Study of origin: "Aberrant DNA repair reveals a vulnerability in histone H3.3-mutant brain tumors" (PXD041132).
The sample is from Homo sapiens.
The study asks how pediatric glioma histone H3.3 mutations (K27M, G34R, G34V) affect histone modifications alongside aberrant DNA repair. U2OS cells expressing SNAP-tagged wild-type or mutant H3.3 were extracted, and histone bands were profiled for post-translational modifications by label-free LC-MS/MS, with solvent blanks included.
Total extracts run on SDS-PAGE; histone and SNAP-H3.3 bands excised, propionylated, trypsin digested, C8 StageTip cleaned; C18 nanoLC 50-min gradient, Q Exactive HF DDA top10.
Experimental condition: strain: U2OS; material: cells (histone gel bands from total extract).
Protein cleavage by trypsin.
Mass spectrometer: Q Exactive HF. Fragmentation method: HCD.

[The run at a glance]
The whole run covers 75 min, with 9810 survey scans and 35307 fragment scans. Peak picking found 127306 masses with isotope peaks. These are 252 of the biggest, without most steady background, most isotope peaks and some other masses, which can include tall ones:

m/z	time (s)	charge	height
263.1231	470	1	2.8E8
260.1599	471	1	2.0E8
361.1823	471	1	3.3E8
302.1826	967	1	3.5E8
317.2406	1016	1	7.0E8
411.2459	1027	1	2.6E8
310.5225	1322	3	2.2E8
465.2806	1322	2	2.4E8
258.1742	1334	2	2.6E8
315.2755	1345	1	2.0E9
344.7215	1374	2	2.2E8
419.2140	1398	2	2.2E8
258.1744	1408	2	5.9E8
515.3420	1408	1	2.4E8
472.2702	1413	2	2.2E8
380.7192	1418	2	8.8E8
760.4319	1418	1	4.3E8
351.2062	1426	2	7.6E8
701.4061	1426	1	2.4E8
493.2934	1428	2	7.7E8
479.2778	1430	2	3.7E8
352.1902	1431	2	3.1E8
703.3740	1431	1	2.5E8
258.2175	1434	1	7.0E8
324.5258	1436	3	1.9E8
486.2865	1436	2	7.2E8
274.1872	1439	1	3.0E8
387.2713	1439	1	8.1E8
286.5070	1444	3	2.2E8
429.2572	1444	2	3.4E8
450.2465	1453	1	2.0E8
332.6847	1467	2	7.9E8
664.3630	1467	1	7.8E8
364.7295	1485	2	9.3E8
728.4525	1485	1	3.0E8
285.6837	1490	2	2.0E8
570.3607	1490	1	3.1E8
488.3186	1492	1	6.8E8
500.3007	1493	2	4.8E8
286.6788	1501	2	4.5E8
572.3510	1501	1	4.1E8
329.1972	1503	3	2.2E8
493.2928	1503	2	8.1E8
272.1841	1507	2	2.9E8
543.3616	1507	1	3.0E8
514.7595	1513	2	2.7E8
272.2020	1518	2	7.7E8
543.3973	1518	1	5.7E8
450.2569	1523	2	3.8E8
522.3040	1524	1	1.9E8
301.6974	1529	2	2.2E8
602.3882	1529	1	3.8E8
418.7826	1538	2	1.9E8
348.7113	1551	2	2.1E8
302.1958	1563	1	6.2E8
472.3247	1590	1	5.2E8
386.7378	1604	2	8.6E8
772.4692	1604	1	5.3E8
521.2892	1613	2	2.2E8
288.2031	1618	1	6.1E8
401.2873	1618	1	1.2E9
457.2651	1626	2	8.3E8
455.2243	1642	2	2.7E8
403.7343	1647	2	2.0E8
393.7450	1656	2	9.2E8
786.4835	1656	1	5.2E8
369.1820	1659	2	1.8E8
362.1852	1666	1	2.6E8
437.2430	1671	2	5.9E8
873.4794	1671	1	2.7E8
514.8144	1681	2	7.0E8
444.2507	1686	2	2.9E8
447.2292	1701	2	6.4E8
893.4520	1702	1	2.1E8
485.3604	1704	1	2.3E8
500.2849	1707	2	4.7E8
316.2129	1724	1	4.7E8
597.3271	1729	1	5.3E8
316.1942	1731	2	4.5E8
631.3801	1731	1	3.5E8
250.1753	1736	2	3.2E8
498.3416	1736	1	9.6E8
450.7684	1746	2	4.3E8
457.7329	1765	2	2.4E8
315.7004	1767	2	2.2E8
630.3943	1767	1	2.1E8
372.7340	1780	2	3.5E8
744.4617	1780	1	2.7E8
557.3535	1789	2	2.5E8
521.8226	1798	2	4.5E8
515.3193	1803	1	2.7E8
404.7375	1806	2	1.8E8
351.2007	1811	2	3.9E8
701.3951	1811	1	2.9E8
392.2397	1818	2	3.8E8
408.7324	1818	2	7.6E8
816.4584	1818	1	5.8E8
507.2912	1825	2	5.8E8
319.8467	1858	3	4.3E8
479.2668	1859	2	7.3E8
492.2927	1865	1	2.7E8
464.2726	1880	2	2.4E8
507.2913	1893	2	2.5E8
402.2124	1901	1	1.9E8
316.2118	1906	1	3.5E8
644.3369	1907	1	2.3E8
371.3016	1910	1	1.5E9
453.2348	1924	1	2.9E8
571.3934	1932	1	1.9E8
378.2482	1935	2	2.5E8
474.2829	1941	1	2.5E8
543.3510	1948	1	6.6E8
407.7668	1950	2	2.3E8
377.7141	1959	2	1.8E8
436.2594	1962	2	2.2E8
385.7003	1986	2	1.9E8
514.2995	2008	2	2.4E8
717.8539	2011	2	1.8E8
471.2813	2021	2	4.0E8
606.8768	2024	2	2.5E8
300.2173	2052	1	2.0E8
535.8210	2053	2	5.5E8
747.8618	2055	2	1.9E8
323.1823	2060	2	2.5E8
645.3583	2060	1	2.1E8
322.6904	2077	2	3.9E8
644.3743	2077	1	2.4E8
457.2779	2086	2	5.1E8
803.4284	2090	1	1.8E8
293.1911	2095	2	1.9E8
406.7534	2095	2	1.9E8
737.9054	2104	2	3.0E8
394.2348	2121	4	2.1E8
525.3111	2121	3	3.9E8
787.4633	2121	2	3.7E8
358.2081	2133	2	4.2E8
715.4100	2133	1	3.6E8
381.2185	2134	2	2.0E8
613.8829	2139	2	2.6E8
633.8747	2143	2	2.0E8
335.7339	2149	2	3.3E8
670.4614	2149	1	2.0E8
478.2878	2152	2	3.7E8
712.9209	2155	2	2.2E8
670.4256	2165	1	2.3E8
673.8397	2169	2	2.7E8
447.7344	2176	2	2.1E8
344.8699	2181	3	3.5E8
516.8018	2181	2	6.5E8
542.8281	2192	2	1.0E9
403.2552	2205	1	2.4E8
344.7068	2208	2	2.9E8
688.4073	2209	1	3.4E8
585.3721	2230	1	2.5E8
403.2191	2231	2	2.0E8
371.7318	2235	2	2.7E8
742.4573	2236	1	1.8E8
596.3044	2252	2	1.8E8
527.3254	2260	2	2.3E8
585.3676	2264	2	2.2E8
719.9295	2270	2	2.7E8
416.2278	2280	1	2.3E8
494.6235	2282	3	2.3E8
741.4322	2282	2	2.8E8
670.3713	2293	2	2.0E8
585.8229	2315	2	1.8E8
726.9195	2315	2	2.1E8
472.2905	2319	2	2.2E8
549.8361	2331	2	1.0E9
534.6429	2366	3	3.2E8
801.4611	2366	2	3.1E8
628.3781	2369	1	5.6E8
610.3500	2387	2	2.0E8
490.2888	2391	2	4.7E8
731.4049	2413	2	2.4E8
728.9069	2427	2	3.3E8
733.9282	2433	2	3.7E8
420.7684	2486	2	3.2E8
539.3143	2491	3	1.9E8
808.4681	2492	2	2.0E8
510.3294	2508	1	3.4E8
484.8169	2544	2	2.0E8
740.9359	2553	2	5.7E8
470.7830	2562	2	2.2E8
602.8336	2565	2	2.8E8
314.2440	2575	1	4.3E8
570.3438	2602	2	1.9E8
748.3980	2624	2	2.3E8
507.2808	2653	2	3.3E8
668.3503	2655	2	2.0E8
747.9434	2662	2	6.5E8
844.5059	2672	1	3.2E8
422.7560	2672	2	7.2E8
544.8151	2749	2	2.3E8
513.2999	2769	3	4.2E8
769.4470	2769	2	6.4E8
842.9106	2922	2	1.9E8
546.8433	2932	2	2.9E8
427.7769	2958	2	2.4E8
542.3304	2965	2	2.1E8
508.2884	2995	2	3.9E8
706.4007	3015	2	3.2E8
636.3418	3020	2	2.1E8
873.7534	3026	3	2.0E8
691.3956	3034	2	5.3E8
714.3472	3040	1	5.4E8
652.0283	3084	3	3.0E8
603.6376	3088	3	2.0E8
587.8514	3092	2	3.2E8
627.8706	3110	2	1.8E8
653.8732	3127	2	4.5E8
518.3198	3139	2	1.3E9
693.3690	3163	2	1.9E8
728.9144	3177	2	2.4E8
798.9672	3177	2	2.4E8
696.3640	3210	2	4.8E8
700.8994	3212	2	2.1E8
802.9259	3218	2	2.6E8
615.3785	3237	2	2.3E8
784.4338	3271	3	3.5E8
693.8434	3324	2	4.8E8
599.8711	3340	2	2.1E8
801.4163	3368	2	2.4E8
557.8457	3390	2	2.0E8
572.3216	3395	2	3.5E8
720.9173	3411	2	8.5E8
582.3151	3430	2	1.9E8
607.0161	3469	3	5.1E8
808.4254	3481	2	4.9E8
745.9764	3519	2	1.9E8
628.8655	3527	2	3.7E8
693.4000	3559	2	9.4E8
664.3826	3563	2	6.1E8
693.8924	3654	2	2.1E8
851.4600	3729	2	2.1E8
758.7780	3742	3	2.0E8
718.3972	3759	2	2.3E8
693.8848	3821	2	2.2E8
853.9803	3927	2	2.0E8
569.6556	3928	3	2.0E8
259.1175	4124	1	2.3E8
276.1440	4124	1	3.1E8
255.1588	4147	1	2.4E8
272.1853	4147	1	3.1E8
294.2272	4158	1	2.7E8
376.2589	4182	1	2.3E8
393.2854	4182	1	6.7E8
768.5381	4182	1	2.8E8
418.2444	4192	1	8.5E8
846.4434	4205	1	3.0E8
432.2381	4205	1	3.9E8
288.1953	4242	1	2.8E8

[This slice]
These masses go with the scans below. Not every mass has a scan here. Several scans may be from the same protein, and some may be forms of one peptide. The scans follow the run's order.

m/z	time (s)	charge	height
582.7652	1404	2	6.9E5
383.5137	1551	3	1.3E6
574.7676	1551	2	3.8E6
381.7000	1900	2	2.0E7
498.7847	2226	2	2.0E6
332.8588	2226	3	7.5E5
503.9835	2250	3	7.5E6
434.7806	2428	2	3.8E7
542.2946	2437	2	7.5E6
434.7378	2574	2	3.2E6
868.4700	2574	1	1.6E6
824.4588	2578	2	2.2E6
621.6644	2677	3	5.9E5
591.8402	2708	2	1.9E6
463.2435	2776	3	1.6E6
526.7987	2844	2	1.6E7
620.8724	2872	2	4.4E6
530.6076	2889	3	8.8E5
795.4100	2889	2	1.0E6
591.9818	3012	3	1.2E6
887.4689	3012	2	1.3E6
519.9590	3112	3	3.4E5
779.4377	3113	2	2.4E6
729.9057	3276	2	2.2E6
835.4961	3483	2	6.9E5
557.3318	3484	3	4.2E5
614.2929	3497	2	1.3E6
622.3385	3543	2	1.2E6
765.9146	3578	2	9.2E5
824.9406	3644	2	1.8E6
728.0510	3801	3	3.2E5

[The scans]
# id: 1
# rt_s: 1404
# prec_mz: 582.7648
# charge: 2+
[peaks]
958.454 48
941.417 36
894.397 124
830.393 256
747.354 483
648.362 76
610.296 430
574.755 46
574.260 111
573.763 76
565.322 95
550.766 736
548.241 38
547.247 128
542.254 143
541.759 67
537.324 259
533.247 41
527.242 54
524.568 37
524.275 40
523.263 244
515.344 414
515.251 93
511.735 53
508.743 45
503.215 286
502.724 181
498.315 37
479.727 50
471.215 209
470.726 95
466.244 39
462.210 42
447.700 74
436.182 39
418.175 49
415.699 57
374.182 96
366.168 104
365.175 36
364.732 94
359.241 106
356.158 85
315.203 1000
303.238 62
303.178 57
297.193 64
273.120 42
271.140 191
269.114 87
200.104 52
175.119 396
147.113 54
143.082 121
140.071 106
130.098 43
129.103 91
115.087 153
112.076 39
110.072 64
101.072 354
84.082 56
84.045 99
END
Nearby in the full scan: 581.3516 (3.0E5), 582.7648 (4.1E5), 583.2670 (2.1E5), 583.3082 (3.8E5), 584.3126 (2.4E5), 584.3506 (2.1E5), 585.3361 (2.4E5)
Peak assignments: y(1) at 175.119 | y(2) at 303.178 | y(3) at 466.244 | y(4) at 523.263 | y(5) at 610.296 | y(6) at 747.354 | y(6)^2 at 374.182 | y(7) at 894.397 | y(7)^2 at 447.700 | y(9)^2 at 547.247 | b(2) at 143.082 | b(3) at 271.140 | b(4) at 418.175 | y(6)-H2O^2 at 365.175 | y(7)-CH4SO at 830.393 | y(7)-CH4SO^2 at 415.699 | y(8)-CH4SO at 958.454 | y(8)-H2O^2 at 502.724 | y(8)-NH3^2 at 503.215 | y(9)-CH4SO^2 at 515.251 | b(5)-H2O^2 at 269.114 | a(2) at 115.087 | p-CH4SO^2 at 550.766 | p-H2O^2 at 573.763 | internal SGYQ at 436.182 | imm(Q-NH3) at 84.045 | imm(Q) at 101.072 | imm(H) at 110.072
Possible identities:
* AAQM[Oxidation]HSGYQR, probability 0.99
Protein: RNA-binding protein 14 (RBM14, Q96PK6)

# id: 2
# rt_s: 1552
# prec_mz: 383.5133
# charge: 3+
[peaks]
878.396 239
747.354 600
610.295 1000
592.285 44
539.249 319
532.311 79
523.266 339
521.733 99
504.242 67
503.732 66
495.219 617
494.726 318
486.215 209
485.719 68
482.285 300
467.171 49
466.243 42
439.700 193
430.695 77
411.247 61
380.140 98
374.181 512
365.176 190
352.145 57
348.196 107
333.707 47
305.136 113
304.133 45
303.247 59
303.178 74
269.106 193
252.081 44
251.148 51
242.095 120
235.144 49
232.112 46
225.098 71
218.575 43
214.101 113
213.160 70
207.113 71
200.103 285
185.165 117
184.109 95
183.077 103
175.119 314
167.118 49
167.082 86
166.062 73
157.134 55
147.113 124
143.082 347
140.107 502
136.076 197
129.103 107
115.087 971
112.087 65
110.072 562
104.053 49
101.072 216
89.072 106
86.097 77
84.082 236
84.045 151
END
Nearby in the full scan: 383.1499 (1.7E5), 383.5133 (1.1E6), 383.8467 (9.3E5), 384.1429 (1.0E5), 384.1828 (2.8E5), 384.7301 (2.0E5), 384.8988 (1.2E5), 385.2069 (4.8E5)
Against scan 1, the neutral mass is about 16.00 Da lighter. The peaks in common include scan 1's b(2), y(1), y(2), y(3), y(4), y(5), y(6) and y(6)^2. Shifted by that mass, divided by the ion's charge: scan 1's y(7) to 878.396, y(7)^2 to 439.700.
Peak assignments: y(1) at 175.119 | y(2) at 303.178 | y(3) at 466.243 | y(4) at 523.266 | y(5) at 610.295 | y(6) at 747.354 | y(6)^2 at 374.181 | y(7) at 878.396 | y(7)^2 at 439.700 | y(8)^2 at 503.732 | b(2) at 143.082 | y(5)-H2O at 592.285 | y(6)-H2O^2 at 365.176 | y(7)-H2O^2 at 430.695 | y(8)-H2O^2 at 494.726 | y(8)-NH3^2 at 495.219 | a(2) at 115.087 | internal AQ at 200.103 | internal HS at 225.098 | internal MH at 269.106 | imm(Q-NH3) at 84.045 | imm(Q) at 101.072 | imm(M) at 104.053 | imm(H) at 110.072 | imm(R-NH3) at 112.087 | imm(Y) at 136.076
Possible identities:
* AAQMHSGYQR, probability 0.99
Protein: RNA-binding protein 14 (RBM14, Q96PK6)

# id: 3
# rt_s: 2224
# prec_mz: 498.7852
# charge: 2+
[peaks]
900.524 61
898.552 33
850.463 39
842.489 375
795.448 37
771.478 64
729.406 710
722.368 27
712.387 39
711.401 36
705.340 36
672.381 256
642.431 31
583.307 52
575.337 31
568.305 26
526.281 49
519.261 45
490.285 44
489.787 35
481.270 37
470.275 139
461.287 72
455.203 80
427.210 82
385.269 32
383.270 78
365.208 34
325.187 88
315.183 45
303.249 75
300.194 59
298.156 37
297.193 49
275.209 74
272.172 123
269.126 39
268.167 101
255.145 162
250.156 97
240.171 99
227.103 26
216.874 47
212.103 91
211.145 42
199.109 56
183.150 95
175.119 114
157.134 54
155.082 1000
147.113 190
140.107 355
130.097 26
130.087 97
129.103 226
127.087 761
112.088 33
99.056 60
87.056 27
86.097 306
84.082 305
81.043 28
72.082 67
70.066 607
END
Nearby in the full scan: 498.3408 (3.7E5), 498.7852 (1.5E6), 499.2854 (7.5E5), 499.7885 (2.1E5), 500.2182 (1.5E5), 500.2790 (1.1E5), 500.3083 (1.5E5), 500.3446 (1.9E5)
Peak assignments: y(1) at 147.113 | y(2) at 275.209 | y(3) at 461.287 | y(4) at 575.337 | y(5) at 672.381 | y(6) at 729.406 | y(6)^2 at 365.208 | y(7) at 842.489 | y(8)^2 at 470.275 | b(2) at 155.082 | b(3) at 268.167 | b(4) at 325.187 | b(7) at 722.368 | b(8) at 850.463 | y(1)-H2O at 129.103 | y(1)-NH3 at 130.087 | y(6)-NH3 at 712.387 | b(3)-H2O at 250.156 | b(6)-NH3 at 519.261 | b(7)-NH3 at 705.340 | a(2) at 127.087 | a(3) at 240.171 | a(4) at 297.193 | p-H2O^2 at 489.787 | internal PL-CO at 183.150 | internal PL at 211.145 | internal PN at 212.103 | internal GPN at 269.126 | internal WK at 315.183 | internal GPNW at 455.203 | internal PNWK at 526.281 | imm(P) at 70.066 | imm(K-NH3) at 84.082 | imm(L/I) at 86.097 | imm(N) at 87.056
Possible identities:
* GPLGPNWKK, probability 0.99
Protein: Phosphatidylinositol transfer protein beta isoform (PITPNB, P48739)

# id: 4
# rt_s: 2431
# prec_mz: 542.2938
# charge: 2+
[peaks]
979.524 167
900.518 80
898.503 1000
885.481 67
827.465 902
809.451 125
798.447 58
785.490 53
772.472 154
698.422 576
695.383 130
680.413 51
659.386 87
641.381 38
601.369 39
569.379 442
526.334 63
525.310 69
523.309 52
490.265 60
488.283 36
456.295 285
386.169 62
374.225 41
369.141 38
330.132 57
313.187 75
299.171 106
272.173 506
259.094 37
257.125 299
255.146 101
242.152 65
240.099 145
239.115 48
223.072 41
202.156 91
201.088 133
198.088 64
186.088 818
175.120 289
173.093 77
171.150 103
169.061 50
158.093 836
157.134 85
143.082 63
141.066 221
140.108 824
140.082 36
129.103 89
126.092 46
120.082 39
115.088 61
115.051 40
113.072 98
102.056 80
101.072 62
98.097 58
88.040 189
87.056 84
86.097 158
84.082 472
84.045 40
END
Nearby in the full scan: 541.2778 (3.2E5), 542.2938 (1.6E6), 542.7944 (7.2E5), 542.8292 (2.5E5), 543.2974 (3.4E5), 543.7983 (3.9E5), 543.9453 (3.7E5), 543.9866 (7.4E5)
Peak assignments: y(1) at 175.120 | y(2) at 272.173 | y(3) at 456.295 | y(4) at 569.379 | y(5) at 698.422 | y(6) at 827.465 | y(7) at 898.503 | b(2) at 186.088 | b(3) at 257.125 | b(4) at 386.169 | y(2)-NH3 at 255.146 | y(5)-H2O at 680.413 | y(6)-H2O at 809.451 | b(2)-NH3 at 169.061 | b(3)-H2O at 239.115 | b(3)-NH3 at 240.099 | b(4)-NH3 at 369.141 | a(1) at 87.056 | a(2) at 158.093 | internal AA-CO at 115.088 | internal AA at 143.082 | internal AE-CO at 173.093 | internal AE at 201.088 | internal EE at 259.094 | internal AEE at 330.132 | imm(E-H2O) at 84.045 | imm(L/I) at 86.097 | imm(E) at 102.056
Possible identities:
* NAAEELK[Propionyl]PR, probability 0.90
Protein: mRNA export factor RAE1 (RAE1, P78406)

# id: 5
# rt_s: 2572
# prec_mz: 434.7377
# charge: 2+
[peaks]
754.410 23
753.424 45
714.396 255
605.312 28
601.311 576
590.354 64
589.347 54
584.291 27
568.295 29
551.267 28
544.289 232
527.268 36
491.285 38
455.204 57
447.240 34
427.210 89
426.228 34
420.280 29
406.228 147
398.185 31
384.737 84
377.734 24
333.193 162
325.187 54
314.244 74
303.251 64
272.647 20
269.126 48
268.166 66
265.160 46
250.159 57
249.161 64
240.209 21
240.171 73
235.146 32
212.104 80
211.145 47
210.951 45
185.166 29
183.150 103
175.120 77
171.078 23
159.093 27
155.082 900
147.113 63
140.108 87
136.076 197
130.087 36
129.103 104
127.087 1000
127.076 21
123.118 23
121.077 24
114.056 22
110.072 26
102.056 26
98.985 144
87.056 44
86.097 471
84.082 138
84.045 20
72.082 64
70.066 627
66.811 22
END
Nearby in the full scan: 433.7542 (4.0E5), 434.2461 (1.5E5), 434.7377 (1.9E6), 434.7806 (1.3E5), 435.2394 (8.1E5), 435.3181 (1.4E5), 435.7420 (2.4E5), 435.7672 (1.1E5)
Relative to scan 3, this peptide measures about 128.09 Da lighter. Shared peaks include scan 3's b(2), b(3), b(4) and y(1). Moved by the same mass: scan 3's y(3) to 333.193 (y(2) here), y(4) to 447.240 (y(3) here), y(5) to 544.289 (y(4) here), y(6) to 601.311 (y(5) here), y(7) to 714.396 (y(6) here).
Peak assignments: y(1) at 147.113 | y(2) at 333.193 | y(3) at 447.240 | y(4) at 544.289 | y(4)^2 at 272.647 | y(5) at 601.311 | y(6) at 714.396 | y(7)^2 at 406.228 | b(2) at 155.082 | b(3) at 268.166 | b(4) at 325.187 | y(1)-H2O at 129.103 | y(1)-NH3 at 130.087 | y(4)-NH3 at 527.268 | b(3)-H2O at 250.159 | a(2) at 127.087 | a(3) at 240.171 | p-NH3^2 at 426.228 | internal PL-CO at 183.150 | internal PL at 211.145 | internal PN at 212.104 | internal GPN at 269.126 | internal PNW at 398.185 | internal GPNW at 455.204 | imm(P) at 70.066 | imm(K-NH3) at 84.082 | imm(L/I) at 86.097 | imm(N) at 87.056 | imm(W) at 159.093
Possible identities:
* GPLGPNWK, probability 0.99
Protein: Phosphatidylinositol transfer protein beta isoform (PITPNB, P48739) (or a close relative)

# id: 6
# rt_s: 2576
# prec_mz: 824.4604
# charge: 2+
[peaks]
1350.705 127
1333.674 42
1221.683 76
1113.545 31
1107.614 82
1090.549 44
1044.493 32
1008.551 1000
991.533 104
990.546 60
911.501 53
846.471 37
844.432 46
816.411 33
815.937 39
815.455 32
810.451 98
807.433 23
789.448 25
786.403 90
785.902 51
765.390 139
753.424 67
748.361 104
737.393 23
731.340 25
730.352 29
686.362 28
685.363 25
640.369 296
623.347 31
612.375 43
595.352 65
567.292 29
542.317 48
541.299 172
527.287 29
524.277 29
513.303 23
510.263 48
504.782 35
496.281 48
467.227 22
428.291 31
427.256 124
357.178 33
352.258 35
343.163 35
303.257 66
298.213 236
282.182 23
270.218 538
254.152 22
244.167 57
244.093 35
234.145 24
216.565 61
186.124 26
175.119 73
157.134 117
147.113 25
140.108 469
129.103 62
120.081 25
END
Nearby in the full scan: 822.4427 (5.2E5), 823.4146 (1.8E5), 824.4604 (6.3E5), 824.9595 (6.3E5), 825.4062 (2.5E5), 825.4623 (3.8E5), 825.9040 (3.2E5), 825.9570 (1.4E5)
Peak assignments: y(1) at 147.113 | y(2) at 244.167 | y(3) at 428.291 | y(6) at 753.424 | y(7) at 810.451 | y(8) at 911.501 | y(9) at 1008.551 | y(9)^2 at 504.782 | y(10) at 1107.614 | y(12) at 1350.705 | b(2) at 298.213 | b(3) at 427.256 | b(4) at 541.299 | b(5) at 640.369 | y(1)-H2O at 129.103 | y(9)-H2O at 990.546 | y(9)-NH3 at 991.533 | y(12)-NH3 at 1333.674 | b(4)-NH3 at 524.277 | b(5)-NH3 at 623.347 | a(1) at 157.134 | a(2) at 270.218 | a(4) at 513.303 | a(5) at 612.375 | p-H2O^2 at 815.455 | internal EN at 244.093 | internal K[Propionyl]P at 282.182 | internal ENV at 343.163 | internal IEN at 357.178 | internal PTGPN at 467.227
Possible identities:
* K[Propionyl]IENVPTGPNNK[Propionyl]PK, probability 0.90
Protein: Peptidyl-prolyl cis-trans isomerase H (PPIH, O43447)

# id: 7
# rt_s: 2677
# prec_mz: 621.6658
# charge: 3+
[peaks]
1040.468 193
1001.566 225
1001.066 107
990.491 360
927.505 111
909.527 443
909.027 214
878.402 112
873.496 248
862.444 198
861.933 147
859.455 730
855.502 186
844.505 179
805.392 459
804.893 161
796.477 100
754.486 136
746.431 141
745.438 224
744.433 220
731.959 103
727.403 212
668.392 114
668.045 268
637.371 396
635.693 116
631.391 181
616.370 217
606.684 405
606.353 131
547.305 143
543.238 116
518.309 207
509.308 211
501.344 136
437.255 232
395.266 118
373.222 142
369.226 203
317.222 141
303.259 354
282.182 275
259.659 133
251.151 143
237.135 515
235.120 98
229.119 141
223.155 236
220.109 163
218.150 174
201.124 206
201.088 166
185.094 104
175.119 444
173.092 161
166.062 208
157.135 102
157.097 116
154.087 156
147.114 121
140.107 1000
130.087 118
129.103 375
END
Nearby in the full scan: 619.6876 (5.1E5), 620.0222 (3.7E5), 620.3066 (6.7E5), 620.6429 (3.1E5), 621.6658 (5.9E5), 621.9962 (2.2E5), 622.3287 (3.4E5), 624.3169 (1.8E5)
Peak assignments: y(1) at 147.114 | y(2) at 218.150 | y(3) at 317.222 | y(4) at 501.344 | y(5) at 616.370 | y(6) at 744.433 | y(7) at 859.455 | y(8) at 990.491 | b(2) at 237.135 | b(4) at 518.309 | b(4)^2 at 259.659 | b(5) at 631.391 | b(6) at 745.438 | b(6)^2 at 373.222 | b(7) at 873.496 | b(7)^2 at 437.255 | y(1)-H2O at 129.103 | y(1)-NH3 at 130.087 | y(2)-NH3 at 201.124 | y(6)-NH3 at 727.403 | internal PK[Propionyl]L at 395.266 | internal PK[Propionyl]LN at 509.308 | internal PK[Propionyl]LNQ at 637.371
Possible identities:
* VHPK[Propionyl]LNQMDQDK[Propionyl]VAK, probability 0.90
Protein: DNA replication licensing factor MCM2 (MCM2, P49736)

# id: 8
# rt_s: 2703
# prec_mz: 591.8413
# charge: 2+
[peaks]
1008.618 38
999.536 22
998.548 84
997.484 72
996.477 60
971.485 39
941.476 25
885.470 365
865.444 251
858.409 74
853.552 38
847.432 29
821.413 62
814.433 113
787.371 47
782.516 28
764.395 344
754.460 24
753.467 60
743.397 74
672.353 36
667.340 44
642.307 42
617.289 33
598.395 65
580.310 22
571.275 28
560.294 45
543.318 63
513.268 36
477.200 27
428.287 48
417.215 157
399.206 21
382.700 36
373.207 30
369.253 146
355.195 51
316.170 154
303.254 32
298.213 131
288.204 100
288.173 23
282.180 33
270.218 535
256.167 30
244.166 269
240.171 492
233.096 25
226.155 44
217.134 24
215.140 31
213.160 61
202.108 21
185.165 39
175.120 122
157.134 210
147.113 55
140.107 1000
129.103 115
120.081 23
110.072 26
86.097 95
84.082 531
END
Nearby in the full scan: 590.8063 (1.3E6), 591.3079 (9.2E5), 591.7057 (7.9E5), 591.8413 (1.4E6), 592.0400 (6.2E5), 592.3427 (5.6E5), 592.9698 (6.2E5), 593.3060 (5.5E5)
Peak assignments: y(1) at 147.113 | y(2) at 244.166 | y(3) at 373.207 | y(5) at 543.318 | y(6) at 672.353 | y(7) at 743.397 | y(8) at 814.433 | y(9) at 885.470 | y(10) at 998.548 | b(2) at 298.213 | b(3) at 369.253 | b(5)^2 at 256.167 | y(1)-H2O at 129.103 | y(2)-H2O at 226.155 | y(3)-H2O at 355.195 | y(8)-NH3^2 at 399.206 | a(1) at 157.134 | a(2) at 270.218 | imm(K-NH3) at 84.082 | imm(L/I) at 86.097
Possible identities:
* K[Propionyl]LAAAEGLEPK, probability 0.90
Protein: Protein phosphatase inhibitor 2 family member B (PPP1R2B, Q6NXS1) (or a close relative)

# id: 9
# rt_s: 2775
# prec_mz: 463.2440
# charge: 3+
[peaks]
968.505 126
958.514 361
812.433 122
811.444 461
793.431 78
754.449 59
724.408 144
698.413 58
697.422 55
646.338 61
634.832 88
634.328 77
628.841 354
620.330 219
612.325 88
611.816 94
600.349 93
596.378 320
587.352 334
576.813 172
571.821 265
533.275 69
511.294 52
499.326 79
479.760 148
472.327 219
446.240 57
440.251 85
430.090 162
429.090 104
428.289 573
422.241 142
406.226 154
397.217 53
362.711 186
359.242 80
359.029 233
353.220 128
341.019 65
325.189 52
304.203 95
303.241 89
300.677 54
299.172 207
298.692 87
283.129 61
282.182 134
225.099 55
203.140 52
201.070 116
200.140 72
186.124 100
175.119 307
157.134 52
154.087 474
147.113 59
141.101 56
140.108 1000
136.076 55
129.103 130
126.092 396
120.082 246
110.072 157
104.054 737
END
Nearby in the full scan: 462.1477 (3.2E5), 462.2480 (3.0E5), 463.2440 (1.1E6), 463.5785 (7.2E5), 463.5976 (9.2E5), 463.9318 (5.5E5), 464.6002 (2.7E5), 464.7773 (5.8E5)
Peak assignments: y(1) at 175.119 | y(2) at 359.242 | y(3) at 472.327 | y(4) at 587.352 | y(5) at 724.408 | y(5)^2 at 362.711 | y(6) at 811.444 | y(6)^2 at 406.226 | y(7) at 958.514 | y(7)^2 at 479.760 | y(8)^2 at 571.821 | y(9)^2 at 628.841 | y(6)-H2O at 793.431 | y(6)-H2O^2 at 397.217 | y(9)-NH3^2 at 620.330 | internal SH at 225.099 | internal NK[Propionyl] at 299.172 | internal NK[Propionyl]F at 446.240 | internal NK[Propionyl]FS at 533.275 | imm(M) at 104.054 | imm(H) at 110.072 | imm(F) at 120.082
Possible identities:
* MNK[Propionyl]FSHDLK[Propionyl]R, probability 0.90
Protein: DNA replication licensing factor MCM2 (MCM2, P49736)

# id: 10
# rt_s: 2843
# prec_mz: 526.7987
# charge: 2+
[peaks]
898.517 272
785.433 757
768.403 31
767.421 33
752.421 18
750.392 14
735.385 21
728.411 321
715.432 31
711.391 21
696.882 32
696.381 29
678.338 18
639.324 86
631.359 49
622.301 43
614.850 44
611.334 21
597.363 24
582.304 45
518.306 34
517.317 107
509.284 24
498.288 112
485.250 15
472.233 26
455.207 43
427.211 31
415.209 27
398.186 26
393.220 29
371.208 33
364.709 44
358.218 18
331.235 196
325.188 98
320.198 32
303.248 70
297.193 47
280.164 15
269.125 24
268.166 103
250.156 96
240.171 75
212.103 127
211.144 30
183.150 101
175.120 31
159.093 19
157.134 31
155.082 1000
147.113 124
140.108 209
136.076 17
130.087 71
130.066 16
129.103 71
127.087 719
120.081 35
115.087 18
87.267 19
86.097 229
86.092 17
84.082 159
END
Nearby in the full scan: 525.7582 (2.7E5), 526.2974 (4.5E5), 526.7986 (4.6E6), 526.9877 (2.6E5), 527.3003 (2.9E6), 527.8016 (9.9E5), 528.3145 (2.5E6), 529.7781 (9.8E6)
Against scan 3, this peptide measures about 56.03 Da heavier. Recurring here: scan 3's b(2), b(3), b(4) and y(1). Shifted by that mass: scan 3's y(2) to 331.235, y(3) to 517.317, y(4) to 631.359, y(5) to 728.411, y(6) to 785.433.
Peak assignments: y(1) at 147.113 | y(2) at 331.235 | y(3) at 517.317 | y(4) at 631.359 | y(5) at 728.411 | y(5)^2 at 364.709 | y(6) at 785.433 | y(6)^2 at 393.220 | y(7) at 898.517 | y(8)^2 at 498.288 | b(2) at 155.082 | b(3) at 268.166 | b(4) at 325.188 | y(1)-H2O at 129.103 | y(1)-NH3 at 130.087 | y(5)-NH3 at 711.391 | y(6)-NH3 at 768.403 | b(3)-H2O at 250.156 | a(2) at 127.087 | a(3) at 240.171 | a(4) at 297.193 | internal PL-CO at 183.150 | internal PL at 211.144 | internal PN at 212.103 | internal GPN at 269.125 | internal WK[Propionyl] at 371.208 | internal PNW at 398.186 | internal GPNW at 455.207 | internal NWK[Propionyl] at 485.250 | internal PNWK[Propionyl] at 582.304 | imm(K-NH3) at 84.082 | imm(L/I) at 86.097 | imm(W) at 159.093
Possible identities:
* GPLGPNWK[Propionyl]K, probability 0.90
Protein: Phosphatidylinositol transfer protein beta isoform (PITPNB, P48739)

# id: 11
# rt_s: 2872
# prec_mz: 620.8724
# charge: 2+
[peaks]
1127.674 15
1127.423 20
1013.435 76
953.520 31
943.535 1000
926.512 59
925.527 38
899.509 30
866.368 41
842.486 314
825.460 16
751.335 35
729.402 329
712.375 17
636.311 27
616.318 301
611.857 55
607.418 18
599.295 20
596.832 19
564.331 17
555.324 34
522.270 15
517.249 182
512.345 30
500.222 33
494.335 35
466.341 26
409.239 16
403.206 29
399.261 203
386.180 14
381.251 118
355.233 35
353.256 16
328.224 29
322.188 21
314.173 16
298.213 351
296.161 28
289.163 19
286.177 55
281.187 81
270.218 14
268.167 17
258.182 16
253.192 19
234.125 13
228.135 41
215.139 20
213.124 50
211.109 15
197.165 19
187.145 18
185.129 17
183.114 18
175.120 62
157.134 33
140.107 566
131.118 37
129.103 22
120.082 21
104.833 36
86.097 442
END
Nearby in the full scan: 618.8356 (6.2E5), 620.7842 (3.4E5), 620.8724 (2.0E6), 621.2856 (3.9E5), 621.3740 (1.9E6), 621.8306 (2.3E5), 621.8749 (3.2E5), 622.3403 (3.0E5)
Peak assignments: y(1) at 175.120 | y(2) at 289.163 | y(3) at 403.206 | y(4) at 517.249 | y(5) at 616.318 | y(6) at 729.402 | y(7) at 842.486 | y(8) at 943.535 | y(9)^2 at 564.331 | b(2) at 298.213 | b(3) at 399.261 | b(4) at 512.345 | y(3)-NH3 at 386.180 | y(4)-NH3 at 500.222 | y(5)-NH3 at 599.295 | y(6)-NH3 at 712.375 | y(7)-NH3 at 825.460 | y(8)-H2O at 925.527 | y(8)-NH3 at 926.512 | y(9)-H2O^2 at 555.324 | b(2)-NH3 at 281.187 | b(3)-H2O at 381.251 | b(4)-H2O at 494.335 | b(5)-H2O at 607.418 | a(2) at 270.218 | internal TL-CO at 187.145 | internal TL at 215.139 | internal K[Propionyl]T-CO at 258.182 | internal K[Propionyl]T-H2O at 268.167 | internal K[Propionyl]T at 286.177 | internal TLL at 328.224 | imm(L/I) at 86.097
Possible identities:
* LK[Propionyl]TLLVNNNR, probability 0.90
Protein: U2 small nuclear ribonucleoprotein A' (SNRPA1, P09661)

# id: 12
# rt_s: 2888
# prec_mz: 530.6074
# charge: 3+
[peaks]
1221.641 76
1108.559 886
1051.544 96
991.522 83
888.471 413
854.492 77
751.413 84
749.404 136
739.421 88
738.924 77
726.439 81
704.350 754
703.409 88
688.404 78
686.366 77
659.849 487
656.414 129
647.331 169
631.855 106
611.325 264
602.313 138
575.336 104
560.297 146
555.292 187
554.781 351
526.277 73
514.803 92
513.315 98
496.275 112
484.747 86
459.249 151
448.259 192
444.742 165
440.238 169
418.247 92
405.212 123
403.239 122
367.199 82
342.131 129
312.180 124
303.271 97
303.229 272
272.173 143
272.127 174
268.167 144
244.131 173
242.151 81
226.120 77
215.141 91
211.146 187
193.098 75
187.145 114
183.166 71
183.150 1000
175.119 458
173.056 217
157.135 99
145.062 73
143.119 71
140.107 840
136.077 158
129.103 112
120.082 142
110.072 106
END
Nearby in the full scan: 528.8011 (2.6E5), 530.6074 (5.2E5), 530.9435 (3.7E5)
Peak assignments: y(1) at 175.119 | y(2) at 312.180 | y(3) at 459.249 | y(4) at 560.297 | y(5) at 647.331 | y(6) at 704.350 | y(7) at 888.471 | y(7)^2 at 444.742 | y(8) at 1051.544 | y(8)^2 at 526.277 | y(9) at 1108.559 | y(9)^2 at 554.781 | y(10) at 1221.641 | y(10)^2 at 611.325 | y(11)^2 at 659.849 | y(11)^3 at 440.238 | b(2) at 173.056 | b(3) at 272.127 | y(10)-H2O^2 at 602.313 | a(2) at 145.062 | a(3) at 244.131 | internal PI-CO at 183.150 | internal PI at 211.146 | internal K[Propionyl]G at 242.151 | internal PIG at 268.167 | internal GYK[Propionyl] at 405.212 | imm(H) at 110.072 | imm(F) at 120.082 | imm(Y) at 136.077
Possible identities:
* DGVPIGYK[Propionyl]GSTFHR, probability 0.90
Protein: Peptidyl-prolyl cis-trans isomerase H (PPIH, O43447)

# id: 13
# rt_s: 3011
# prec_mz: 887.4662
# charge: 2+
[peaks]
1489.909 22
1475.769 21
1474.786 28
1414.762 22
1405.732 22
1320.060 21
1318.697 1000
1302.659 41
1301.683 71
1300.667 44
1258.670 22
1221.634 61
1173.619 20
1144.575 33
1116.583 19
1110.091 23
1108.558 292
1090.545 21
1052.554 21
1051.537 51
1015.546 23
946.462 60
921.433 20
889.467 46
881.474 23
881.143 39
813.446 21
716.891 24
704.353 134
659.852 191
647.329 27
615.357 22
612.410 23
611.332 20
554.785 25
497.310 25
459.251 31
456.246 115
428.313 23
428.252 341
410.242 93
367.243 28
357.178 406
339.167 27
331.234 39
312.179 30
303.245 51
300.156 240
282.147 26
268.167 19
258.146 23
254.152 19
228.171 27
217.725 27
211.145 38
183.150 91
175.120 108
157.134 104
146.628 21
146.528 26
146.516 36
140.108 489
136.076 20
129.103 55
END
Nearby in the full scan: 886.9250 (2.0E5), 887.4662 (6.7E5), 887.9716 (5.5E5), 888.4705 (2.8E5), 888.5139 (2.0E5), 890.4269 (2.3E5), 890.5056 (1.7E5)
Compared with scan 12, the neutral mass is about 184.12 Da heavier. Recurring here: scan 12's y(3), y(5), y(6), y(8), y(9), y(9)^2, y(10) and y(11)^2. Shifted by that mass: that scan's b(2) to 357.178 (b(3) here), b(3) to 456.246 (b(4) here).
Peak assignments: y(1) at 175.120 | y(2) at 312.179 | y(3) at 459.251 | y(5) at 647.329 | y(6) at 704.353 | y(8) at 1051.537 | y(9) at 1108.558 | y(9)^2 at 554.785 | y(10) at 1221.634 | y(11) at 1318.697 | y(11)^2 at 659.852 | y(13) at 1474.786 | b(2) at 300.156 | b(3) at 357.178 | b(4) at 456.246 | y(9)-H2O at 1090.545 | b(2)-H2O at 282.147 | b(3)-H2O at 339.167 | a(1) at 157.134 | a(4) at 428.252 | internal PI-CO at 183.150 | internal PI at 211.145 | internal GVP at 254.152 | internal PIG at 268.167 | internal PIGYK[Propionyl] at 615.357 | imm(Y) at 136.076
Possible identities:
* K[Propionyl]DGVPIGYK[Propionyl]GSTFHR, probability 0.90
Protein: Peptidyl-prolyl cis-trans isomerase H (PPIH, O43447)

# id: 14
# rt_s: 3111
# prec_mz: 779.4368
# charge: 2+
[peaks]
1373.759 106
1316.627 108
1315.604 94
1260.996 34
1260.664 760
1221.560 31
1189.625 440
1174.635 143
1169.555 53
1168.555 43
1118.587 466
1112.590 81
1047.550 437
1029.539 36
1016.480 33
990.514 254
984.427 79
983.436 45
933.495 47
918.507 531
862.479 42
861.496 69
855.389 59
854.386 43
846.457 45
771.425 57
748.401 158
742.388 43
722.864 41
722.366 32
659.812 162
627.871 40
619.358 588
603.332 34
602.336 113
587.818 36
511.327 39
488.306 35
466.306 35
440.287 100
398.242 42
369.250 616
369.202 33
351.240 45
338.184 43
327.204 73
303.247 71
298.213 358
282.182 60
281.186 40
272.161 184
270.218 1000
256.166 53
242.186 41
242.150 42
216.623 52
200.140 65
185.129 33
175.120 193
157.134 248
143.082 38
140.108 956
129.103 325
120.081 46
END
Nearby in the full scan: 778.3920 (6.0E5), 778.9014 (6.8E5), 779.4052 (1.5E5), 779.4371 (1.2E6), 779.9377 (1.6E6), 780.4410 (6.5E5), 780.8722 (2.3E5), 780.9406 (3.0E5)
Against scan 8, this peptide measures about 375.19 Da heavier. Shared peaks include scan 8's b(2) and b(3). Shifted by that mass: that scan's y(2) to 619.358 (y(4) here), y(3) to 748.401 (y(5) here), y(5) to 918.507 (y(7) here), y(6) to 1047.550 (y(8) here), y(7) to 1118.587 (y(9) here).
Peak assignments: y(1) at 175.120 | y(2) at 338.184 | y(4) at 619.358 | y(5) at 748.401 | y(7) at 918.507 | y(8) at 1047.550 | y(9) at 1118.587 | y(10) at 1189.625 | y(11) at 1260.664 | y(12) at 1373.759 | b(2) at 298.213 | b(3) at 369.250 | b(4) at 440.287 | b(5) at 511.327 | y(4)-NH3 at 602.336 | y(8)-H2O at 1029.539 | b(2)-NH3 at 281.186 | b(3)-H2O at 351.240 | a(1) at 157.134 | a(2) at 270.218 | internal AA at 143.082 | internal LA at 185.129 | internal LAA at 256.166 | internal PK[Propionyl] at 282.182 | internal LAAA at 327.204
Possible identities:
* K[Propionyl]LAAAEGLEPK[Propionyl]YR, probability 0.90
Protein: Protein phosphatase inhibitor 2 family member B (PPP1R2B, Q6NXS1) (or a close relative)

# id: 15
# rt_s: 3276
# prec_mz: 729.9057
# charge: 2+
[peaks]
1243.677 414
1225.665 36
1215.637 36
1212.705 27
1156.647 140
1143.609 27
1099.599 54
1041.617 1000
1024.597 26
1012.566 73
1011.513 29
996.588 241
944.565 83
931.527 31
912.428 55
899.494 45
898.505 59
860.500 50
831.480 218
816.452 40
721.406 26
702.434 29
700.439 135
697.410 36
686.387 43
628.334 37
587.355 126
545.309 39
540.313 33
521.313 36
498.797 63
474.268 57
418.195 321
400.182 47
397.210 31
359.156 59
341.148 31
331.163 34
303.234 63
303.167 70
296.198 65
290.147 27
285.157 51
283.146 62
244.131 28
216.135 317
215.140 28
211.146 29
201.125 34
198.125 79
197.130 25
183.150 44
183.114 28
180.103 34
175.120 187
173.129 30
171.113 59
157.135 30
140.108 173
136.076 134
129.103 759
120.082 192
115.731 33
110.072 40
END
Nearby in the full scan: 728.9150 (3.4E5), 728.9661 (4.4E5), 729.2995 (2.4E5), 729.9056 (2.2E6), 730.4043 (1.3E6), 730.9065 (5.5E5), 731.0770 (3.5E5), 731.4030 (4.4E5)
Peak assignments: y(1) at 175.120 | y(2) at 290.147 | y(3) at 474.268 | y(4) at 587.355 | y(5) at 700.439 | y(6) at 831.480 | y(7) at 944.565 | y(8) at 1041.617 | y(8)^2 at 521.313 | y(9) at 1156.647 | y(10) at 1243.677 | y(11)^2 at 686.387 | b(2) at 216.135 | b(3) at 303.167 | b(4) at 418.195 | b(6) at 628.334 | y(8)-NH3 at 1024.597 | y(10)-H2O at 1225.665 | b(2)-H2O at 198.125 | b(3)-H2O at 285.157 | b(4)-H2O at 400.182 | internal PI-CO at 183.150 | internal PI at 211.146 | internal KSD at 331.163
Possible identities:
* SKSDPIMLLK[Propionyl]DR, probability 0.90
Protein: Pyruvate dehydrogenase E1 component subunit alpha, somatic form, mitochondrial (PDHA1, P08559)

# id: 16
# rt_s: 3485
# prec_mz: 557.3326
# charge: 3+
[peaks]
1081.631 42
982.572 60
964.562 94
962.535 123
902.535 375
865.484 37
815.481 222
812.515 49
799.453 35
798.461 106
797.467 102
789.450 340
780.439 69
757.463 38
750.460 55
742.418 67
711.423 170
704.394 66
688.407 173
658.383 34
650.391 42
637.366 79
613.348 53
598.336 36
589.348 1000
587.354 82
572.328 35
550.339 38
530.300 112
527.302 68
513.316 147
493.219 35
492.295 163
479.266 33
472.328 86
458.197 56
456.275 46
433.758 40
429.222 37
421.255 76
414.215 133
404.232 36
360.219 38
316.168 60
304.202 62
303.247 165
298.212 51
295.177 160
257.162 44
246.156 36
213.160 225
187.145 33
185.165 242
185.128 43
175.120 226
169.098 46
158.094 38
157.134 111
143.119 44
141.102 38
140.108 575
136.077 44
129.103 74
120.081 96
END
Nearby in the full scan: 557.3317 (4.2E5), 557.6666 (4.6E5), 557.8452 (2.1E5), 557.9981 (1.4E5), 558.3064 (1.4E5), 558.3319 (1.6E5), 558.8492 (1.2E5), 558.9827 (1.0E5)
Peak assignments: y(1) at 175.120 | y(3) at 421.255 | y(4) at 492.295 | y(5) at 589.348 | y(5)^2 at 295.177 | y(6) at 688.407 | b(3) at 414.215 | b(4) at 527.302 | b(5) at 711.423 | b(6) at 798.461 | b(7) at 982.572 | b(8) at 1081.631 | y(1)-NH3 at 158.094 | y(2)-NH3 at 257.162 | y(3)-NH3 at 404.232 | y(5)-NH3 at 572.328 | b(6)-H2O at 780.439 | b(7)-H2O at 964.562 | internal PAF at 316.168 | internal YHLK[Propionyl] at 598.336 | imm(F) at 120.081 | imm(Y) at 136.077
Possible identities:
* IYHLK[Propionyl]SK[Propionyl]VPAFVR, probability 0.90
Protein: Phosphatidylinositol transfer protein beta isoform (PITPNB, P48739)

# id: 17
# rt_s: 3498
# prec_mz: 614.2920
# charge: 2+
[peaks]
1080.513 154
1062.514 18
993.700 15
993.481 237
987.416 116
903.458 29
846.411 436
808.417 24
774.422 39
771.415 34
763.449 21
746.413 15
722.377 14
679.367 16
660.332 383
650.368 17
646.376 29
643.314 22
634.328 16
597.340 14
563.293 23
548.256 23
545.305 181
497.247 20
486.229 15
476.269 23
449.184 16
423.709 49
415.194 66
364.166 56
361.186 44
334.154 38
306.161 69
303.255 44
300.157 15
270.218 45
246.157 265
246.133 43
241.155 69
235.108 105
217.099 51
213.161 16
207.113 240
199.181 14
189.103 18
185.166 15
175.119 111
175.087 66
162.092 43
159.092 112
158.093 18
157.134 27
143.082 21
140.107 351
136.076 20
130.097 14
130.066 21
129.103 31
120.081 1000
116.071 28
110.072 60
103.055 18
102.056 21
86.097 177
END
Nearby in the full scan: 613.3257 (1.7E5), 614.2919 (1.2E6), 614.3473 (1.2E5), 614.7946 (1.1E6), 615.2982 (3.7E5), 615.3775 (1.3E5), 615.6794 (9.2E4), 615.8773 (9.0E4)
Peak assignments: y(1) at 175.119 | y(2) at 246.157 | y(3) at 361.186 | y(4) at 545.305 | y(5) at 660.332 | y(6) at 846.411 | y(6)^2 at 423.709 | y(7) at 993.481 | y(7)^2 at 497.247 | y(8) at 1080.513 | b(2) at 235.108 | y(1)-NH3 at 158.093 | y(6)-NH3^2 at 415.194 | b(2)-H2O at 217.099 | b(3)-H2O at 364.166 | a(2) at 207.113 | internal DK[Propionyl] at 300.157 | internal FW-CO at 306.161 | internal FW at 334.154 | internal FWD at 449.184 | imm(F) at 120.081 | imm(W) at 159.092
Possible identities:
* FSFWDK[Propionyl]DAR, probability 0.90
Protein: mRNA export factor RAE1 (RAE1, P78406)

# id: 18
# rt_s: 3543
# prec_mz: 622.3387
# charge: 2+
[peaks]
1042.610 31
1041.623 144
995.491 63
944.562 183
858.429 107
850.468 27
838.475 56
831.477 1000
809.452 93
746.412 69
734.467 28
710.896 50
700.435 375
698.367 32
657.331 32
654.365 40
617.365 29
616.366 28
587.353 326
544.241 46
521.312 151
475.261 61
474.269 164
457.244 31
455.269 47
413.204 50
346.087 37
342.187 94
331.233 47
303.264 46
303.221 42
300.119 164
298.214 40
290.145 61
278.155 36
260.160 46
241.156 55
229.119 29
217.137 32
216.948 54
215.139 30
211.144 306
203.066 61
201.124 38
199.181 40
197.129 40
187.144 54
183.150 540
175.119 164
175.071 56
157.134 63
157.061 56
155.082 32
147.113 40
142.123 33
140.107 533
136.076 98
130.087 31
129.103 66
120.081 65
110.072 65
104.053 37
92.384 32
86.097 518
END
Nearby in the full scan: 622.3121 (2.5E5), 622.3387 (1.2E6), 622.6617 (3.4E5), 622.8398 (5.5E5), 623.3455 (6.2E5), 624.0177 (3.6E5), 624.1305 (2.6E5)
Compared with scan 15, this peptide measures about 215.13 Da lighter. Recurring here: that scan's y(2), y(3), y(4), y(5), y(6), y(7), y(8) and y(8)^2. Shifted by that mass: that scan's b(4) to 203.066 (b(2) here), b(6) to 413.204 (b(4) here).
Peak assignments: y(1) at 175.119 | y(2) at 290.145 | y(3) at 474.269 | y(4) at 587.353 | y(5) at 700.435 | y(6) at 831.477 | y(7) at 944.562 | y(8) at 1041.623 | y(8)^2 at 521.312 | b(2) at 203.066 | b(3) at 300.119 | b(4) at 413.204 | b(5) at 544.241 | b(6) at 657.331 | y(3)-NH3 at 457.244 | a(2) at 175.071 | internal PI-CO at 183.150 | internal PI at 211.144 | internal LK[Propionyl] at 298.214 | internal PIM at 342.187 | internal PIML at 455.269 | imm(L/I) at 86.097 | imm(M) at 104.053
Possible identities:
* SDPIMLLK[Propionyl]DR, probability 0.90
Protein: Pyruvate dehydrogenase E1 component subunit alpha, somatic form, mitochondrial (PDHA1, P08559)

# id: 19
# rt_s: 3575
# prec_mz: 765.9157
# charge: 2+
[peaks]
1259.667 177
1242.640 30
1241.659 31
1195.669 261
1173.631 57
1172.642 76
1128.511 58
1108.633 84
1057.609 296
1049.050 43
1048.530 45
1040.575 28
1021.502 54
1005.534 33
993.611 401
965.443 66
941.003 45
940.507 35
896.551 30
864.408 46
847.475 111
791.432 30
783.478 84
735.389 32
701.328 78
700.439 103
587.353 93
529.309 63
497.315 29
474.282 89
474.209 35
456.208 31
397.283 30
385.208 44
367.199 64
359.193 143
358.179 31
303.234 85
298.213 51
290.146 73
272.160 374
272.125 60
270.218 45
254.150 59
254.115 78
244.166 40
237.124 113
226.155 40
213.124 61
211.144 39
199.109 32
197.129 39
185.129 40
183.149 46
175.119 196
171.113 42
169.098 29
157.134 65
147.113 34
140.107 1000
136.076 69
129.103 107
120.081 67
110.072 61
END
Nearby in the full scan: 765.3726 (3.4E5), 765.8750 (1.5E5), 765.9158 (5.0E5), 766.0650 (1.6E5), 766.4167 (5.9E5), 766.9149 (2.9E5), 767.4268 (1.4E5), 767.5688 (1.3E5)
Against scan 15, the neutral mass is about 72.02 Da heavier. Recurring here: that scan's y(1), y(2), y(4) and y(5).
Peak assignments: y(1) at 175.119 | y(2) at 290.146 | y(4) at 587.353 | y(5) at 700.439 | y(6) at 847.475 | y(8) at 1057.609 | y(8)^2 at 529.309 | y(9) at 1172.642 | y(10) at 1259.667 | b(2) at 272.160 | b(3) at 359.193 | y(6)-CH4SO at 783.478 | y(8)-CH4SO at 993.611 | y(8)-NH3 at 1040.575 | y(9)-CH4SO at 1108.633 | y(10)-CH4SO at 1195.669 | y(10)-NH3 at 1242.640 | b(2)-H2O at 254.150 | b(4)-H2O at 456.208 | a(2) at 244.166 | internal PIM[Oxidation] at 358.179
Possible identities:
* SK[Propionyl]SDPIM[Oxidation]LLK[Propionyl]DR, probability 0.90
Protein: Pyruvate dehydrogenase E1 component subunit alpha, somatic form, mitochondrial (PDHA1, P08559)

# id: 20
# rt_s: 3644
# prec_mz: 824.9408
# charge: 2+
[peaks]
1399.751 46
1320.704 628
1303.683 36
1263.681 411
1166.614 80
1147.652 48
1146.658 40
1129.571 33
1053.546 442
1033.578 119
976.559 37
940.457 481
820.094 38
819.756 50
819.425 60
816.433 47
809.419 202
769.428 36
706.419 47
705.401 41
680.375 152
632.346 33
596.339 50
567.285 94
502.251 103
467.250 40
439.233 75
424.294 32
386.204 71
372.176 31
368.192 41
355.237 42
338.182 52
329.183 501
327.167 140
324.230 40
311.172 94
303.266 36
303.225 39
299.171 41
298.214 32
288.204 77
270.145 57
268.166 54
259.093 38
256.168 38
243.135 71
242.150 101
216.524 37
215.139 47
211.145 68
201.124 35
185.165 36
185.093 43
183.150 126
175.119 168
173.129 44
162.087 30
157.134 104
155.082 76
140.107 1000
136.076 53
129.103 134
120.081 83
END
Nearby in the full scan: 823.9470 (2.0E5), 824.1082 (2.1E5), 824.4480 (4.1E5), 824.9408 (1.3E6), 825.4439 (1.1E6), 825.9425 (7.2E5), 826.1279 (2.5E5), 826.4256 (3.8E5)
Peak assignments: y(1) at 175.119 | y(2) at 338.182 | y(3) at 439.233 | y(4) at 567.285 | y(5) at 680.375 | y(6) at 809.419 | y(7) at 940.457 | y(8) at 1053.546 | y(9) at 1166.614 | y(10) at 1263.681 | y(10)^2 at 632.346 | y(11) at 1320.704 | b(3) at 329.183 | b(4) at 386.204 | b(6) at 596.339 | y(11)-NH3 at 1303.683 | b(3)-H2O at 311.172 | b(4)-H2O at 368.192 | p-NH3^2 at 816.433 | internal GP at 155.082 | internal PI-CO at 183.150 | internal PI at 211.145 | internal EL-CO at 215.139 | internal GK[Propionyl] at 242.150 | internal EL at 243.135 | internal GPI at 268.166 | internal GK[Propionyl]G at 299.171 | internal PIL at 324.230 | imm(Y) at 136.076
Possible identities:
* SGK[Propionyl]GPILMELQTYR, probability 0.90
Protein: Pyruvate dehydrogenase E1 component subunit alpha, somatic form, mitochondrial (PDHA1, P08559) (or a close relative)

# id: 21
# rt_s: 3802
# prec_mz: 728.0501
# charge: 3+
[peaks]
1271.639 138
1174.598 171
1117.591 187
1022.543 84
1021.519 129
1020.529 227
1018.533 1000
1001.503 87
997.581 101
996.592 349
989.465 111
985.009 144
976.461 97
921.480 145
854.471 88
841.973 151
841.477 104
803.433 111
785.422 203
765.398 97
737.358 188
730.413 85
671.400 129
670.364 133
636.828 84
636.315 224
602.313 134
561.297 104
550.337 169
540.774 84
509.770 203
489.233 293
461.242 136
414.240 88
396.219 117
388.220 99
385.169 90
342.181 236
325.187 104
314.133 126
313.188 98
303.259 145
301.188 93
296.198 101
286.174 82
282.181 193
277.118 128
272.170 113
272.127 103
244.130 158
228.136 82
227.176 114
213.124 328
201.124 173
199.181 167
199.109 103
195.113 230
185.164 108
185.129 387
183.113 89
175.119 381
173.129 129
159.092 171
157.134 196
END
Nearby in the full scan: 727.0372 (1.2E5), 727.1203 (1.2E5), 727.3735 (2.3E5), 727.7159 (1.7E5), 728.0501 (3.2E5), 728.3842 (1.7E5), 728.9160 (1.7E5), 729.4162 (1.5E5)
Peak assignments: y(1) at 175.119 | y(5) at 636.315 | y(6) at 737.358 | y(7) at 921.480 | y(7)^2 at 461.242 | y(8) at 1018.533 | y(8)^2 at 509.770 | y(9) at 1117.591 | b(3)^2 at 195.113 | y(8)-NH3 at 1001.503 | internal VVP at 296.198
Possible identities:
* M[Oxidation]KIELFADVVPK[Propionyl]TAENFR as its M+2 isotope, probability 0.40
Protein: Peptidyl-prolyl cis-trans isomerase H (PPIH, O43447), if the peptide is right

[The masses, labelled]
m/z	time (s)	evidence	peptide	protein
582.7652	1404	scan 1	AAQM[Oxidation]HSGYQR	RBM14
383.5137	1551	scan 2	AAQMHSGYQR	RBM14
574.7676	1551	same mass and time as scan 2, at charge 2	AAQMHSGYQR	RBM14
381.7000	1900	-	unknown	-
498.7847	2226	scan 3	GPLGPNWKK	PITPNB
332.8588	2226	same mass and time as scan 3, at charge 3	GPLGPNWKK	PITPNB
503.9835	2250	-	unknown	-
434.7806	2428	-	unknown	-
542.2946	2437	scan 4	NAAEELK[Propionyl]PR	RAE1
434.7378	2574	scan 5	GPLGPNWK	PITPNB (or a close relative)
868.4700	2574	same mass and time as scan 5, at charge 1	GPLGPNWK	PITPNB (or a close relative)
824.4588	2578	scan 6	K[Propionyl]IENVPTGPNNK[Propionyl]PK	PPIH
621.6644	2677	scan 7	VHPK[Propionyl]LNQMDQDK[Propionyl]VAK	MCM2
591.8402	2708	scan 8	K[Propionyl]LAAAEGLEPK	PPP1R2B (or a close relative)
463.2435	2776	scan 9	MNK[Propionyl]FSHDLK[Propionyl]R	MCM2
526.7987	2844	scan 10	GPLGPNWK[Propionyl]K	PITPNB
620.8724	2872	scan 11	LK[Propionyl]TLLVNNNR	SNRPA1
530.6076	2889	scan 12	DGVPIGYK[Propionyl]GSTFHR	PPIH
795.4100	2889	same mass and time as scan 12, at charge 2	DGVPIGYK[Propionyl]GSTFHR	PPIH
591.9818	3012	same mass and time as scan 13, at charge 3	K[Propionyl]DGVPIGYK[Propionyl]GSTFHR	PPIH
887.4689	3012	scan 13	K[Propionyl]DGVPIGYK[Propionyl]GSTFHR	PPIH
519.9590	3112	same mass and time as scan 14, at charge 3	K[Propionyl]LAAAEGLEPK[Propionyl]YR	PPP1R2B (or a close relative)
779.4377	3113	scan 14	K[Propionyl]LAAAEGLEPK[Propionyl]YR	PPP1R2B (or a close relative)
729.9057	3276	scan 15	SKSDPIMLLK[Propionyl]DR	PDHA1
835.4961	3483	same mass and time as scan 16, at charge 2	IYHLK[Propionyl]SK[Propionyl]VPAFVR	PITPNB
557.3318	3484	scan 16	IYHLK[Propionyl]SK[Propionyl]VPAFVR	PITPNB
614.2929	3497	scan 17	FSFWDK[Propionyl]DAR	RAE1
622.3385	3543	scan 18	SDPIMLLK[Propionyl]DR	PDHA1
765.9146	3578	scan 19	SK[Propionyl]SDPIM[Oxidation]LLK[Propionyl]DR	PDHA1
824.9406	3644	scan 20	SGK[Propionyl]GPILMELQTYR	PDHA1 (or a close relative)
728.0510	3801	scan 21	M[Oxidation]KIELFADVVPK[Propionyl]TAENFR as its M+2 isotope (only a guess)	PPIH, if the peptide is right

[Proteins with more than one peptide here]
- Scans 3, 5, 10 and 16: 3 peptides of Phosphatidylinositol transfer protein beta isoform (PITPNB, P48739). These scans cover residues 61-73 and 171-179 of its 271 residues. 1 of the peptides could also come from a close relative.
- Scans 4 and 17: 2 peptides of mRNA export factor RAE1 (RAE1, P78406). These scans cover residues 297-305 and 357-365 of its 368 residues.
- Scans 6, 12 and 13: 3 peptides of Peptidyl-prolyl cis-trans isomerase H (PPIH, O43447). These scans cover residues 53-67 and 153-166 of its 177 residues. Scan 21 may belong here too.
- Scans 7 and 9: 2 peptides of DNA replication licensing factor MCM2 (MCM2, P49736). These scans cover residues 731-745 and 888-897 of its 904 residues.
- Scans 8 and 14: 2 peptides of Protein phosphatase inhibitor 2 family member B (PPP1R2B, Q6NXS1). These scans cover residues 103-115 of its 205 residues. Each could also come from a close relative.
- Scans 15, 18, 19 and 20: 3 peptides of Pyruvate dehydrogenase E1 component subunit alpha, somatic form, mitochondrial (PDHA1, P08559). These scans cover residues 275-288 and 312-323 of its 390 residues. 1 of the peptides could also come from a close relative.